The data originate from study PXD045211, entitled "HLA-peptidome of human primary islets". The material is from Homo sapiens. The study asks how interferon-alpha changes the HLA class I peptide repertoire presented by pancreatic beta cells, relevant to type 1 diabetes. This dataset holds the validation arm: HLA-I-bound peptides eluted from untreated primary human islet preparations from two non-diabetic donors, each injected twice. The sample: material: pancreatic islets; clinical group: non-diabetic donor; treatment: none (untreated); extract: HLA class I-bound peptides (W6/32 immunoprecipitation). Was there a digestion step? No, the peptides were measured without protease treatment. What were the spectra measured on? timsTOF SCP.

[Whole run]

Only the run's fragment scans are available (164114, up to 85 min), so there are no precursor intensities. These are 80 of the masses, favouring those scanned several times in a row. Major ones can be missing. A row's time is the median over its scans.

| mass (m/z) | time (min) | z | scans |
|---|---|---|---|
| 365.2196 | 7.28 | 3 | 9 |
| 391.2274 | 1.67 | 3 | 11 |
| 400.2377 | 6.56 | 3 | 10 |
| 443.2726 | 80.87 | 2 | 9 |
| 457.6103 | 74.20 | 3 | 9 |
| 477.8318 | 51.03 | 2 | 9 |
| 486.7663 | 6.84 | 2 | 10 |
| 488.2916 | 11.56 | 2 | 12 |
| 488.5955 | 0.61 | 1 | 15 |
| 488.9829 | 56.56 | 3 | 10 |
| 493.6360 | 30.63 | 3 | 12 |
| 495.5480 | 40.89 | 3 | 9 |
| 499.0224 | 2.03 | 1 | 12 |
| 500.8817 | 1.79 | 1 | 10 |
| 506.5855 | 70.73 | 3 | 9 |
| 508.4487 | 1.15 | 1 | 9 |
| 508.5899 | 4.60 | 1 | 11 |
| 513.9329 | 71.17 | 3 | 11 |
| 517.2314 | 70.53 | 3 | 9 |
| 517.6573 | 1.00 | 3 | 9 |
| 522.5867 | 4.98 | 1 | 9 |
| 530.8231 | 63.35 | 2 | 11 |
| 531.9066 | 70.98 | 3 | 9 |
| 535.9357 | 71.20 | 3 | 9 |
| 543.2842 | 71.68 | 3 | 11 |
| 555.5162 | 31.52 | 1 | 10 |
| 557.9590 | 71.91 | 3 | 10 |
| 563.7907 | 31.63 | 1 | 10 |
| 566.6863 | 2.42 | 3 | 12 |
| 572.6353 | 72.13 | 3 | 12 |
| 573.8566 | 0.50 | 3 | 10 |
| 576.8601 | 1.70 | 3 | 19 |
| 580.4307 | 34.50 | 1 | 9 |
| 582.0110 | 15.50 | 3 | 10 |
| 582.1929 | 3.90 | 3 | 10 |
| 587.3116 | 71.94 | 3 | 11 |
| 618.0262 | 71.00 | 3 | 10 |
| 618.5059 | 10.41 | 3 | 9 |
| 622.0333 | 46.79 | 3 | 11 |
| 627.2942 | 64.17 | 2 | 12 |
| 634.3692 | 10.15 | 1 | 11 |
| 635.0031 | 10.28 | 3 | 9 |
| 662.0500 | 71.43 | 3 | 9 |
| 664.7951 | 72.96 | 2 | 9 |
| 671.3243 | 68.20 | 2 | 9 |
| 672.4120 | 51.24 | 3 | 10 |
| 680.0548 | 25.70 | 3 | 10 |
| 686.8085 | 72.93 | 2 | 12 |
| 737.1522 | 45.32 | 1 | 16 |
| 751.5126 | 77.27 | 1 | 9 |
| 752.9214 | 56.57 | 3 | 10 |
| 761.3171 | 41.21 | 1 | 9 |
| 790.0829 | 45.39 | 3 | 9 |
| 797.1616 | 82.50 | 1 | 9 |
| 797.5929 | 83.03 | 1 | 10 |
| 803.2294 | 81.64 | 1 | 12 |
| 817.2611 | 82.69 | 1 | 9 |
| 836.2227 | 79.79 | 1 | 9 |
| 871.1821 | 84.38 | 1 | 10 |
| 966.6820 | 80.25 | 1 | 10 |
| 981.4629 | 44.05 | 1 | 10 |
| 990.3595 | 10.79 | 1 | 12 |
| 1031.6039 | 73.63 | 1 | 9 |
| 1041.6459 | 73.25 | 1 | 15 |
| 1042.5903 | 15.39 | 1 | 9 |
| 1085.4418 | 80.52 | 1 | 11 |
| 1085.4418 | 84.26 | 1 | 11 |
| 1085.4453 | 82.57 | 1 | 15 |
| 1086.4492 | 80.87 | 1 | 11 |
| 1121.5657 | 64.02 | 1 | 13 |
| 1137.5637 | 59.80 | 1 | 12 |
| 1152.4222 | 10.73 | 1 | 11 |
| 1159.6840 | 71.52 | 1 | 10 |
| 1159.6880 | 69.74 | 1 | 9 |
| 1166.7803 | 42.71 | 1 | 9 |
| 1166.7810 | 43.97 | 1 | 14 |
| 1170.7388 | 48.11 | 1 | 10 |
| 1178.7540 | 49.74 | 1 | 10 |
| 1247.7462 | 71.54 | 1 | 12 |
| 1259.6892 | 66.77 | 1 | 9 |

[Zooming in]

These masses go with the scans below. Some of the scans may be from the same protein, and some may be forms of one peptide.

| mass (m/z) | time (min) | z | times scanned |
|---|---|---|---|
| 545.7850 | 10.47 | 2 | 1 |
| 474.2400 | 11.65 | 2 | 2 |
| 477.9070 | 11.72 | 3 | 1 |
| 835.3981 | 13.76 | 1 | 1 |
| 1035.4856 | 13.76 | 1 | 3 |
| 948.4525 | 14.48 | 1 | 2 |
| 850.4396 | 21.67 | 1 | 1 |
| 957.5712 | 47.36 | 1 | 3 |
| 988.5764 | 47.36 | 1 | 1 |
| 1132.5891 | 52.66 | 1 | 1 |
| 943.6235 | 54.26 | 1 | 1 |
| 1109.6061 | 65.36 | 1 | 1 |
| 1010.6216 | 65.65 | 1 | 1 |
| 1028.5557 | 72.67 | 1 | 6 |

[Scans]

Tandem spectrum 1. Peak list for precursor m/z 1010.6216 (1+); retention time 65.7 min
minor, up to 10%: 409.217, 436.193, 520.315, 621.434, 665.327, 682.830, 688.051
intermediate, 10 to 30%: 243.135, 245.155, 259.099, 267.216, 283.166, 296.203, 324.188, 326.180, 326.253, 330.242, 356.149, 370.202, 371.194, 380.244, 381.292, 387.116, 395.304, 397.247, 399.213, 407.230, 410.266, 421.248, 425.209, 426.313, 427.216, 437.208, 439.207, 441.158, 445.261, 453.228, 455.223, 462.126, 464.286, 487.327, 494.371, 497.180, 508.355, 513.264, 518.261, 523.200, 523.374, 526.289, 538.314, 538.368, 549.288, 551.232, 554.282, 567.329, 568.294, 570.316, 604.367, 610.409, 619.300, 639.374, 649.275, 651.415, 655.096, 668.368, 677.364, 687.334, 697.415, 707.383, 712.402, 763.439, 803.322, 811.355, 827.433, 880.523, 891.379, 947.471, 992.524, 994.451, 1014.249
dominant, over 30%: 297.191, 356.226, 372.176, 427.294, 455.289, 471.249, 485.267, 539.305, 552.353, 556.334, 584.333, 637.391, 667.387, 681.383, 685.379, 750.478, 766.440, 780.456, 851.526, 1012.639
Explained peaks:
ion	m/z
int. PVV	296.203
y_3	330.242
int. EEP	356.149
int. LLE	356.226
int. LEE	372.176
y_4	427.294
int. EEPV	455.223
b_4	455.289
int. LLEE	485.267
y_5	556.334
b_5	584.333
b_6	681.383
y_6	685.379
b_7	780.456
Sequences that fit:
* VLLEEPVVL, 99%
From: Aldo-keto reductase family 1 member A1 (AKR1A1, P14550)

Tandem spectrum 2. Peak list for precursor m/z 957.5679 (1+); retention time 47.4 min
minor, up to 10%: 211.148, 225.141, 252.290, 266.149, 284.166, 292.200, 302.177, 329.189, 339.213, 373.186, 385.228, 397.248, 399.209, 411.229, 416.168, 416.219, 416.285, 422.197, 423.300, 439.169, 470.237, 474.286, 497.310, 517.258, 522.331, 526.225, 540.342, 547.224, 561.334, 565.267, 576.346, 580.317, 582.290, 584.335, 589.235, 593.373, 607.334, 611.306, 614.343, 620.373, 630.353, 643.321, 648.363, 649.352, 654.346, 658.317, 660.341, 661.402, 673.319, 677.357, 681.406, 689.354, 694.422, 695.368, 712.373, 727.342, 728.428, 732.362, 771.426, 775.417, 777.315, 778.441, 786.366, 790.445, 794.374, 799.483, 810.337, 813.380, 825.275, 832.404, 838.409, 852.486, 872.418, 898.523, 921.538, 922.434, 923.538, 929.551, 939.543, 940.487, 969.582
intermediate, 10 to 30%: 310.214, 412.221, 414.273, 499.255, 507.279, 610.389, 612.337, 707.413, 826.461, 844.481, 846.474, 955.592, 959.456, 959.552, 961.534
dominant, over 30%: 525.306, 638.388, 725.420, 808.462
Explained peaks:
ion	m/z
b_2	211.148
int. PVS-H2O	266.149
int. PVS	284.166
y_3-H2O	302.177
b_3	310.214
int. SQI	329.189
b_4	397.248
int. PVSQ	412.221
int. SQIS	416.219
a_5	497.310
b_5	525.306
y_5	561.334
a_6	610.389
int. PVSQIS	612.337
b_6-H2O	620.373
y_6-H2O	630.353
b_6	638.388
y_6	648.363
b_7-H2O	707.413
b_7	725.420
b_8-H2O	808.462
b_8	826.461
y_8	844.481
prec-H2O	939.543
Sequences that fit:
* IPVSQISTI, 99%
From: mRNA export factor GLE1 (GLE1, Q53GS7)

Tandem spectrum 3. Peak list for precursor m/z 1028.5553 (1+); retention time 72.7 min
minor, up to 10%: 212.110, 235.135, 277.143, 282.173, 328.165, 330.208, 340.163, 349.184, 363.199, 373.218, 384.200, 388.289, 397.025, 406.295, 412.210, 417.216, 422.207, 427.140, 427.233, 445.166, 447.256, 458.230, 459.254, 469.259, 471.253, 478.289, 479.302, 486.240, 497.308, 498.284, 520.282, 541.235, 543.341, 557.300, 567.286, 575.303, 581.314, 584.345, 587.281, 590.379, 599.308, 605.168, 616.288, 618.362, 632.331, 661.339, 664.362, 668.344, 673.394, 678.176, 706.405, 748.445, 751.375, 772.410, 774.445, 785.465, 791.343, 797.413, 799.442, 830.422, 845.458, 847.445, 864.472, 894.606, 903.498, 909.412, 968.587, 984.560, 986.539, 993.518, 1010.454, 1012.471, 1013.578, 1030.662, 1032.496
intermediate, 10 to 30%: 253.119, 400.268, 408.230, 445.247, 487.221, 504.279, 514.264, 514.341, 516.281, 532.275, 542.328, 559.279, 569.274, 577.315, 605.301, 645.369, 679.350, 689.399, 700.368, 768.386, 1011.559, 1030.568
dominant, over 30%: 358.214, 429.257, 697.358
Explained peaks:
ion	m/z
y_2	253.119
y_3	340.163
int. PLF	358.214
b_4	429.257
int. PLFS	445.247
y_4	487.221
a_5	514.341
int. PLFSS	532.275
b_5	542.328
b_5 isotope	543.341
y_6-H2O	679.350
b_6	689.399
y_6	697.358
y_7	768.386
b_8-H2O	845.458
prec-NH3	1011.559
Sequences that fit:
* FLAPLFSSF, 99%
From: Dolichyl-diphosphooligosaccharide--protein glycosyltransferase subunit STT3A (STT3A, P46977)

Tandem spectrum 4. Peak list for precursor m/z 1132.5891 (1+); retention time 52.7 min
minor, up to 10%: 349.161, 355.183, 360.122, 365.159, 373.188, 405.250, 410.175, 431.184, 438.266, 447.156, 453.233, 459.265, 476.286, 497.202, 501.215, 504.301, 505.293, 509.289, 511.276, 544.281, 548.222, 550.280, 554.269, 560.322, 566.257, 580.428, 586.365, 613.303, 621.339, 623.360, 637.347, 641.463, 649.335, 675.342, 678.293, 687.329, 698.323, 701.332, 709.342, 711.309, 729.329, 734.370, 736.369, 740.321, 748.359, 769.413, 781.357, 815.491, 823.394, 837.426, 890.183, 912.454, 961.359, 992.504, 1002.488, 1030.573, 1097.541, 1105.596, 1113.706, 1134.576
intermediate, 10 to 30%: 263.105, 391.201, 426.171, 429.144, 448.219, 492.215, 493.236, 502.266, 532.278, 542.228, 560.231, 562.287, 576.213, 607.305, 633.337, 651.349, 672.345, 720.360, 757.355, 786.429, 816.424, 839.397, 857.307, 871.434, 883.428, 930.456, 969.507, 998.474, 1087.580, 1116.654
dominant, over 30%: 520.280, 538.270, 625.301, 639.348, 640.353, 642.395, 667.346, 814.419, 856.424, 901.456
Explained peaks:
ion	m/z
int. KDF	391.201
b_3	405.250
int. DFF	410.175
y_4-H2O	448.219
int. DFFS	497.202
b_4-H2O	502.266
b_4	520.280
int. KDFF	538.270
y_5	613.303
a_5	639.348
b_5-H2O	649.335
b_5	667.346
y_6-NH3	711.309
a_6	786.429
b_6	814.419
y_7-NH3	839.397
y_7	856.424
b_7-H2O	883.428
b_7	901.456
y_8	969.507
b_8-NH3	998.474
Sequences that fit:
* YLKDFFSNV, 99%
From: Antiviral innate immune response receptor RIG-I (RIGI, O95786)

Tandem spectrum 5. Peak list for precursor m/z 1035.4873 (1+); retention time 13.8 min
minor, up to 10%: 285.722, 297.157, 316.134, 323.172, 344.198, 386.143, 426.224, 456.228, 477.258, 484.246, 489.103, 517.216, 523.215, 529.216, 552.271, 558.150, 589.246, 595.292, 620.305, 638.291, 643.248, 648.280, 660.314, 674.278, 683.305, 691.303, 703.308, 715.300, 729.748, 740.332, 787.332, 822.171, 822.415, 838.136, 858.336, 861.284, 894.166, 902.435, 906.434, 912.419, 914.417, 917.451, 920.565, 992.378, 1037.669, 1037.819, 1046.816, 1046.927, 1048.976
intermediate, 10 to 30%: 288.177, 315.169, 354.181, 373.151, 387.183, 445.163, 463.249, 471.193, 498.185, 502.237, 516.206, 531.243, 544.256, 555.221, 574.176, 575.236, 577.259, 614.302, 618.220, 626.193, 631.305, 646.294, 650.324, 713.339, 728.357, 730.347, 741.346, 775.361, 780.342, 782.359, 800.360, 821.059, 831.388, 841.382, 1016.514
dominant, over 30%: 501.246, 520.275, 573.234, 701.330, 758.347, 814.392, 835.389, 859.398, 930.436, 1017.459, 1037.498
Explained peaks:
ion	m/z
int. EGK-H2O	297.157
int. EGK	315.169
int. EW	316.134
int. GKGT	344.198
int. WEG	373.151
y_5	463.249
int. WEGK	501.246
b_4	516.206
b_4 isotope	517.216
y_6	520.275
b_5-H2O	555.221
b_5	573.234
y_7-H2O	631.305
b_6	701.330
a_7	730.347
b_7-H2O	740.332
b_7	758.347
y_8	835.389
b_8-H2O	841.382
b_8	859.398
a_9	902.435
b_9-H2O	912.419
b_9	930.436
prec-H2O	1017.459
Sequences that fit:
* AEWEGKGTAS, 99%
From: WD repeat-containing protein 26 (WDR26, Q9H7D7)

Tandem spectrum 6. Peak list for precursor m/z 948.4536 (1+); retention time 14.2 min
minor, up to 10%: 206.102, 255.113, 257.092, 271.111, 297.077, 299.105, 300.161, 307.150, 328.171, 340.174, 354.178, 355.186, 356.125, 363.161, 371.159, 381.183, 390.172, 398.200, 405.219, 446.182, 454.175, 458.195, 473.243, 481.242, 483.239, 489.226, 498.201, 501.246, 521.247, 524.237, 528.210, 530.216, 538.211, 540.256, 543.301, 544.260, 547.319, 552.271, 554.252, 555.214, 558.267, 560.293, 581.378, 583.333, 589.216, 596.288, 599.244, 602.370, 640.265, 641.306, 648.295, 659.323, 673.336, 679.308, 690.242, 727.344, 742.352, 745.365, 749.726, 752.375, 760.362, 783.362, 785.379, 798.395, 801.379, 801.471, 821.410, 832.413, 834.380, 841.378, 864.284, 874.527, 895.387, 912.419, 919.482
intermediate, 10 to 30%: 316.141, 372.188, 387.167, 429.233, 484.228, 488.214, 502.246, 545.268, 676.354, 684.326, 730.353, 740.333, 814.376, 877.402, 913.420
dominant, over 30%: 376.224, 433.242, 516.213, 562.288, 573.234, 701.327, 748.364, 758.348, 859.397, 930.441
Against scan 5, the neutral mass is about 87.03 Da lighter. Shared peaks include scan 5's b_4, b_5, b_6, b_7 and b_8. Shifted by that mass: scan 5's y_5 to 376.224 (y_4 here), y_6 to 433.242 (y_5 here), y_8 to 748.364 (y_7 here).
Explained peaks:
ion	m/z
int. EGKG	372.188
y_4	376.224
b_3	387.167
y_5	433.242
a_4	488.214
a_4 isotope	489.226
b_4-H2O	498.201
int. WEGK	501.246
b_4	516.213
y_6	562.288
b_5	573.234
a_6	673.336
b_6	701.327
y_7-H2O	730.353
b_7-H2O	740.333
y_7	748.364
b_7	758.348
b_8	859.397
y_8	877.402
prec-H2O	930.441
Sequences that fit:
* AEWEGKGTA, 99%
From: WD repeat-containing protein 26 (WDR26, Q9H7D7)

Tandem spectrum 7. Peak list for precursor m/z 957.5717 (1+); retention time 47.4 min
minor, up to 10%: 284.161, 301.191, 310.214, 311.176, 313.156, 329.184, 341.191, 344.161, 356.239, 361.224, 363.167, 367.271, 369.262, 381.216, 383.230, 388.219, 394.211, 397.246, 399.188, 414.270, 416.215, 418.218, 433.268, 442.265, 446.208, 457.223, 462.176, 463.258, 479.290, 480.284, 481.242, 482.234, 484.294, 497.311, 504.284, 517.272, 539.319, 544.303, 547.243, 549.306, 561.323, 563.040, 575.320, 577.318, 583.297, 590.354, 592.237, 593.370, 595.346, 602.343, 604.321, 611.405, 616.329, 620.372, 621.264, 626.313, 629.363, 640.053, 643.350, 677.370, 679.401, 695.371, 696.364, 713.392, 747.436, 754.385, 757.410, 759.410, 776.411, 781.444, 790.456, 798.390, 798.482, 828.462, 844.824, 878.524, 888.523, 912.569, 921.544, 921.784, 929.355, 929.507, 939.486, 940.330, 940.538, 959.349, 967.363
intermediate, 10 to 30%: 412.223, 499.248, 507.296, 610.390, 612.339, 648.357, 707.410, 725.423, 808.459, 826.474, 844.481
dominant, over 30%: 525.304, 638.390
Same precursor as scan 2 and at about the same time. Recurring here: that scan's b_4, b_5, b_6, b_7, b_8, y_5, y_6 and y_8.
Explained peaks:
ion	m/z
int. PVS	284.161
b_3	310.214
int. SQI-H2O	311.176
int. SQI	329.184
b_4	397.246
int. PVSQ	412.223
int. SQIS	416.215
y_4	433.268
a_5	497.311
b_5-H2O	507.296
b_5	525.304
y_5-NH3	544.303
y_5	561.323
a_6	610.390
int. PVSQIS	612.339
b_6	638.390
y_6	648.357
b_7-H2O	707.410
b_7	725.423
a_8	798.482
b_8-H2O	808.459
b_8	826.474
y_8	844.481
prec-NH3	940.538
Sequences that fit:
* IPVSQISTI, 98%
From: mRNA export factor GLE1 (GLE1, Q53GS7)

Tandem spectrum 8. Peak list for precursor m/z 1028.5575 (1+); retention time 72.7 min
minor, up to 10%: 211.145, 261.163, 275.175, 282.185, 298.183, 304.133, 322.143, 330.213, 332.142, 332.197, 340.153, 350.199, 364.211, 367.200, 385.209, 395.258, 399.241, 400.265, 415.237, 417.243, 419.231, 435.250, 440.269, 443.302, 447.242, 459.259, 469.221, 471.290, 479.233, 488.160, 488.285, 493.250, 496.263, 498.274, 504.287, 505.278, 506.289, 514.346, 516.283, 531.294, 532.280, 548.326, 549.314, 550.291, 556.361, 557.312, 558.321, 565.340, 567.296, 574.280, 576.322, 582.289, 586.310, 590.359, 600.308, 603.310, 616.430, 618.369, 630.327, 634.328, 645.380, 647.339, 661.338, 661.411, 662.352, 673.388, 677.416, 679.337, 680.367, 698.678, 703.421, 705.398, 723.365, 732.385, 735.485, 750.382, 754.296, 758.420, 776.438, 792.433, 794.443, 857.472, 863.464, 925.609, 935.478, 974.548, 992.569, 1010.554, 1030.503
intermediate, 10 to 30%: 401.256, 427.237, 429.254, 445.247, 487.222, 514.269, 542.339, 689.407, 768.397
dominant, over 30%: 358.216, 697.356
The same precursor as scan 3 and at about the same time. The peaks in common include that scan's b_4, b_5, b_6, y_4, y_6 and y_7.
Explained peaks:
ion	m/z
int. PL	211.145
b_2	261.163
int. LAP	282.185
y_3-H2O	322.143
b_3	332.197
y_3	340.153
int. PLF	358.216
a_4	401.256
b_4	429.254
int. PLFS	445.247
y_4	487.222
a_5	514.346
int. PLFSS	532.280
b_5	542.339
y_5-H2O	582.289
y_5	600.308
a_6	661.411
b_6	689.407
y_6	697.356
y_7-H2O	750.382
b_7-H2O	758.420
y_7	768.397
b_7	776.438
b_8	863.464
prec-H2O	1010.554
Sequences that fit:
* FLAPLFSSF, 99%
From: Dolichyl-diphosphooligosaccharide--protein glycosyltransferase subunit STT3A (STT3A, P46977)

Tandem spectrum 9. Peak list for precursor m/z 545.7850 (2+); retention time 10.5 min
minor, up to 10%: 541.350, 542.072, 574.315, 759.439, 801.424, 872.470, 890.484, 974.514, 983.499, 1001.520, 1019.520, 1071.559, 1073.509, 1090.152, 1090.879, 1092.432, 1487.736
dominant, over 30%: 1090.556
Explained peaks:
ion	m/z
y_5	574.315
y_7	759.439
b_8	872.470
y_8	890.484
b_9-H2O	983.499
b_9	1001.520
y_9	1019.520
prec	1090.556
Sequences that fit:
* AEMGKNLKEA, 99%
From: Pyridoxal-dependent decarboxylase domain-containing protein 1 (PDXDC1, Q6P996) (or a close relative)

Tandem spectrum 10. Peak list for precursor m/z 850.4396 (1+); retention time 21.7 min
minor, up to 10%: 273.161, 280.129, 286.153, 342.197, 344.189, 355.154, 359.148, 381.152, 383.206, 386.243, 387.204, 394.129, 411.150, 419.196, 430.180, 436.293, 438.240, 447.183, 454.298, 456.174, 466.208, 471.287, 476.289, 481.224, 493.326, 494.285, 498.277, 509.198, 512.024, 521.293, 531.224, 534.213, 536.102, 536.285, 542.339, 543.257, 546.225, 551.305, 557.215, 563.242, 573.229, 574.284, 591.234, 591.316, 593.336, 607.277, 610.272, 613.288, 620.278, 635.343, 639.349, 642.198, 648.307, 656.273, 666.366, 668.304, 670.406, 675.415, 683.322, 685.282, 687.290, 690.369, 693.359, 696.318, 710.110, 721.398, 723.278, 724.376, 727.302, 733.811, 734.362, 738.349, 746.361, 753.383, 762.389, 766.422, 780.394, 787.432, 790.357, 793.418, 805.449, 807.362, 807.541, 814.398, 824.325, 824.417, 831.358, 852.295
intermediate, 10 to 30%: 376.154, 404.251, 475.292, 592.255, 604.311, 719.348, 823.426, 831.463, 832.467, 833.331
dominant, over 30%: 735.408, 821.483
Explained peaks:
ion	m/z
int. SGK	273.161
int. ASGK	344.189
b_3	376.154
y_4-H2O	386.243
y_4	404.251
a_4	419.196
b_4	447.183
y_5	475.292
y_5 isotope	476.289
b_5	534.213
a_6	563.242
b_6-H2O	573.229
b_6	591.234
int. PYASGK	604.311
b_7	719.348
y_7	735.408
Sequences that fit:
* DPYASGKI, 99%
From: Large ribosomal subunit protein bL19m (MRPL19, P49406)

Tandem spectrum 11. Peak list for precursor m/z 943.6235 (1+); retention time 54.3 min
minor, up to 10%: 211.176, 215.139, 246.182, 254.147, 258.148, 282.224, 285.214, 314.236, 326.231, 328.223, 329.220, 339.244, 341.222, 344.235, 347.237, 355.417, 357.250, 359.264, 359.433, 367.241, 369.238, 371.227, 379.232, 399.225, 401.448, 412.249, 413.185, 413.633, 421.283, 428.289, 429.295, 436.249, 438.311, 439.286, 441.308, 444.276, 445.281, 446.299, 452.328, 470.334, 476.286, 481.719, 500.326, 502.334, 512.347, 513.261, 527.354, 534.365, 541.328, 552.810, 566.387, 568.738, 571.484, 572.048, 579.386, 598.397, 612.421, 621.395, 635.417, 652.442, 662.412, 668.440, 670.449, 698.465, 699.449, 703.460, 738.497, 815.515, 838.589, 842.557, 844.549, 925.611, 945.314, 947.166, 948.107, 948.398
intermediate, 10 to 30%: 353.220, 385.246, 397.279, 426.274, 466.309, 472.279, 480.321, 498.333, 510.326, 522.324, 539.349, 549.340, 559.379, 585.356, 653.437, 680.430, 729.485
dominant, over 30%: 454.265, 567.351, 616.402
Explained peaks:
ion	m/z
b_2	215.139
y_2	246.182
int. GLS	258.148
b_3	328.223
int. SIK	329.220
a_4	357.250
y_3	359.264
b_4-H2O	367.241
int. IGLS	371.227
b_4	385.246
int. LIGL	397.279
y_4-H2O	428.289
y_4	446.299
a_5	470.334
b_5-H2O	480.321
b_5	498.333
y_5	559.379
b_6-H2O	567.351
b_6	585.356
y_6-H2O	598.397
y_6	616.402
b_7-H2O	680.430
y_7	729.485
y_8	842.557
prec-H2O	925.611
Sequences that fit:
* TLIGLSIKV, 99%
From: Cytosolic iron-sulfur assembly component 2B (CIAO2B, Q9Y3D0)

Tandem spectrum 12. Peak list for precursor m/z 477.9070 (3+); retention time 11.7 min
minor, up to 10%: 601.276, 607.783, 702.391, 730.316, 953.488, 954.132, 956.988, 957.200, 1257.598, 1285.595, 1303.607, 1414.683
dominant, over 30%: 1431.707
Explained peaks:
ion	m/z
b_4	601.276
b_9 2+	607.783
y_6	702.391
b_5	730.316
y_10-H2O	1257.598
b_10	1285.595
prec	1431.707
Sequences that fit:
* REWEEAERQAK, 90%
From: Amyloid-beta precursor protein (APP, P05067)

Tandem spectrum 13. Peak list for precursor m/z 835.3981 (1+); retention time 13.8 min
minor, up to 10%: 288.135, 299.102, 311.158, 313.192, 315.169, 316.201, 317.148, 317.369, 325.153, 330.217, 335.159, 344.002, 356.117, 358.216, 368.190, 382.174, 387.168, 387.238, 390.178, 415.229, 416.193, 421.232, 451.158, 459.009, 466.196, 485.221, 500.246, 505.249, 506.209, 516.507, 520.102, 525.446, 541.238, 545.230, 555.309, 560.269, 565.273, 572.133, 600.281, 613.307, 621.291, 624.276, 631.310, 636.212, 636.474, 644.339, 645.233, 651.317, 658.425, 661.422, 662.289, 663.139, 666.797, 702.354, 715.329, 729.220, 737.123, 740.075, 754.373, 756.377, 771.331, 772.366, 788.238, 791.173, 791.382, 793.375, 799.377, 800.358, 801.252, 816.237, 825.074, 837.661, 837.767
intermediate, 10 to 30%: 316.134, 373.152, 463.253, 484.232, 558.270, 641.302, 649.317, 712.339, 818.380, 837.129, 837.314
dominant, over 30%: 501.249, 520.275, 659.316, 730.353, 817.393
Compared with scan 5, the neutral mass is about 200.09 Da lighter. Shared peaks include that scan's y_5 and y_6. Moved by the same mass: that scan's b_5 to 373.152 (b_3 here), b_6 to 501.249 (b_4 here), b_7 to 558.270 (b_5 here), b_8 to 659.316 (b_6 here), b_9 to 730.353 (b_7 here).
Explained peaks:
ion	m/z
a_2	288.135
int. EGK	315.169
b_2	316.134
y_4-H2O	317.148
y_4	335.159
int. KGTA	358.216
b_3	373.152
y_5	463.253
b_4	501.249
y_6	520.275
b_5-NH3	541.238
b_5	558.270
y_7-H2O	631.310
b_6-H2O	641.302
y_7	649.317
b_6	659.316
a_7	702.354
b_7-H2O	712.339
b_7	730.353
prec-H2O	817.393
prec-NH3	818.380
Sequences that fit:
* WEGKGTAS, 99%
From: WD repeat-containing protein 26 (WDR26, Q9H7D7)

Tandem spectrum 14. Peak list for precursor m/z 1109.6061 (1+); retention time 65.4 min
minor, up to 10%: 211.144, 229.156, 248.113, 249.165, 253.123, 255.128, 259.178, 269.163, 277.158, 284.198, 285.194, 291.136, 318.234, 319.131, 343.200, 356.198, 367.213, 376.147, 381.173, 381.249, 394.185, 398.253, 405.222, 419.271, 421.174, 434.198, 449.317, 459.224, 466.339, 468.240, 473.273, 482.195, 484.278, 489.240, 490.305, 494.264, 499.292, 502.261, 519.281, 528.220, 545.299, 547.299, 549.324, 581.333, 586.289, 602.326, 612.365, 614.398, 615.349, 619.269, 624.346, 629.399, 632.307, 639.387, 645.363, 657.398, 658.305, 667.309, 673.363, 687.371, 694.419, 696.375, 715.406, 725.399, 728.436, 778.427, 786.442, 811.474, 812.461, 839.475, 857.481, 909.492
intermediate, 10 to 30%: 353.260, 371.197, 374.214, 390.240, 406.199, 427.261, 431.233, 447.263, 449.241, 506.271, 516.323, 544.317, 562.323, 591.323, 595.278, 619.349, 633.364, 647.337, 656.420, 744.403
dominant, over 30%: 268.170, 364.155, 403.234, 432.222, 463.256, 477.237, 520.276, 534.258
Explained peaks:
ion	m/z
y_2	253.123
int. LGP	268.170
int. LLG	284.198
b_3	364.155
int. PLY	374.214
int. LLGP	381.249
int. YLL	390.240
int. EYL	406.199
int. GPLY	431.233
int. YLLG	447.263
a_4	449.241
y_4	463.256
b_4	477.237
int. EYLL	519.281
y_5	520.276
a_6	619.349
y_6	633.364
b_6	647.337
b_7	744.403
b_8-H2O	839.475
b_8	857.481
y_8	909.492
Sequences that fit:
* AEYLLGPLYA, 99%
From: Serine/threonine-protein kinase ATR (ATR, Q13535)

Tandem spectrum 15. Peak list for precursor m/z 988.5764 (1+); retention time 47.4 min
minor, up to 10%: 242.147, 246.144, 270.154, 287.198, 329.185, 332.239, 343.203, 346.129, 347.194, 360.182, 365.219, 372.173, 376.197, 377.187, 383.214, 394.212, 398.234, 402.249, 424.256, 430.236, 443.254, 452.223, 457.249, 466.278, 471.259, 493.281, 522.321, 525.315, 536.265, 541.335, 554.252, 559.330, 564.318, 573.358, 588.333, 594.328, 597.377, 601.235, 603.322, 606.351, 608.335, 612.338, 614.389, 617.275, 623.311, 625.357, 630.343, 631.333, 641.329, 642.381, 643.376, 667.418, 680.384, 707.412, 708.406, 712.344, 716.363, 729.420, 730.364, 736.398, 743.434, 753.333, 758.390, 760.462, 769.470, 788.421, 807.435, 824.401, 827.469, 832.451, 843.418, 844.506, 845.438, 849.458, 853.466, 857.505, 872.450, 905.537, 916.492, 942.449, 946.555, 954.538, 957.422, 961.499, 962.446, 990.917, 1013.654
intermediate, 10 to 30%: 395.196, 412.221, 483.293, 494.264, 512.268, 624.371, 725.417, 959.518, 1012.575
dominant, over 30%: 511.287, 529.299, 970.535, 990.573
Explained peaks:
ion	m/z
b_2	242.147
y_2	246.144
b_3	329.185
int. ITQ	343.203
y_3	347.194
b_4-H2O	412.221
b_4	430.236
y_4-NH3	443.254
b_5-H2O	511.287
b_5-NH3	512.268
b_5	529.299
y_5-H2O	541.335
y_5	559.330
a_6	614.389
b_6-H2O	624.371
b_6-NH3	625.357
b_6	642.381
y_6-NH3	643.376
b_7-H2O	725.417
y_7-H2O	729.420
b_7	743.434
b_8-H2O	853.466
prec-H2O	970.535
Sequences that fit:
* QLSTVITQV, 99%
From: Serine/threonine-protein kinase ATR (ATR, Q13535)

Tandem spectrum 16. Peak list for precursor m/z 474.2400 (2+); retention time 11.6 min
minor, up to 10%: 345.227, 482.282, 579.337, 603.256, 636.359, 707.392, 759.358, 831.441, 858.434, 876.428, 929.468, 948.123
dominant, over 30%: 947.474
Explained peaks:
ion	m/z
y_3	345.227
y_4	482.282
y_5	579.337
b_6	603.256
y_6	636.359
y_7	707.392
b_7	759.358
b_8	858.434
prec	947.474
Sequences that fit:
* (-17.03)-QEAGPHRVA, 90%
From: Lysine-specific demethylase 5C (KDM5C, P41229)

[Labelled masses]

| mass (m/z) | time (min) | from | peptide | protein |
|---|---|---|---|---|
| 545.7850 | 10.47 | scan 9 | AEMGKNLKEA | PDXDC1 (or a close relative) |
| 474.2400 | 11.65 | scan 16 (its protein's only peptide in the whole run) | (-17.03)-QEAGPHRVA | KDM5C (rests on one peptide) |
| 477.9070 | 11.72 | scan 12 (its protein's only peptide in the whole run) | REWEEAERQAK | APP (rests on one peptide) |
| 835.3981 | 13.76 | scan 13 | WEGKGTAS | WDR26 |
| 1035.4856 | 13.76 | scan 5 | AEWEGKGTAS | WDR26 |
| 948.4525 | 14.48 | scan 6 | AEWEGKGTA | WDR26 |
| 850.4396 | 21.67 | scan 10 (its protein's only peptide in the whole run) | DPYASGKI | MRPL19 (rests on one peptide) |
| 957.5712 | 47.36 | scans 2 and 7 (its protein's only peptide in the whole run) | IPVSQISTI | GLE1 (rests on one peptide) |
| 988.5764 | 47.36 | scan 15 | QLSTVITQV | ATR |
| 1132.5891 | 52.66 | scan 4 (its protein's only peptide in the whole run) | YLKDFFSNV | RIGI (rests on one peptide) |
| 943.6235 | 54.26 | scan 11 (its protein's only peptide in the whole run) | TLIGLSIKV | CIAO2B (rests on one peptide) |
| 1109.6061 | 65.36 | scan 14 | AEYLLGPLYA | ATR |
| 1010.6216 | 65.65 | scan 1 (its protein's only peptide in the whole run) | VLLEEPVVL | AKR1A1 (rests on one peptide) |
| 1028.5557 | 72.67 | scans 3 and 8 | FLAPLFSSF | STT3A |

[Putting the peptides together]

- Scans 5, 6 and 13: 3 peptides of WD repeat-containing protein 26 (WDR26, Q9H7D7). These scans cover residues 269-278 of its 661 residues.
- Scans 14 and 15: 2 peptides of Serine/threonine-protein kinase ATR (ATR, Q13535). These scans cover residues 389-398 and 1748-1756 of its 2644 residues.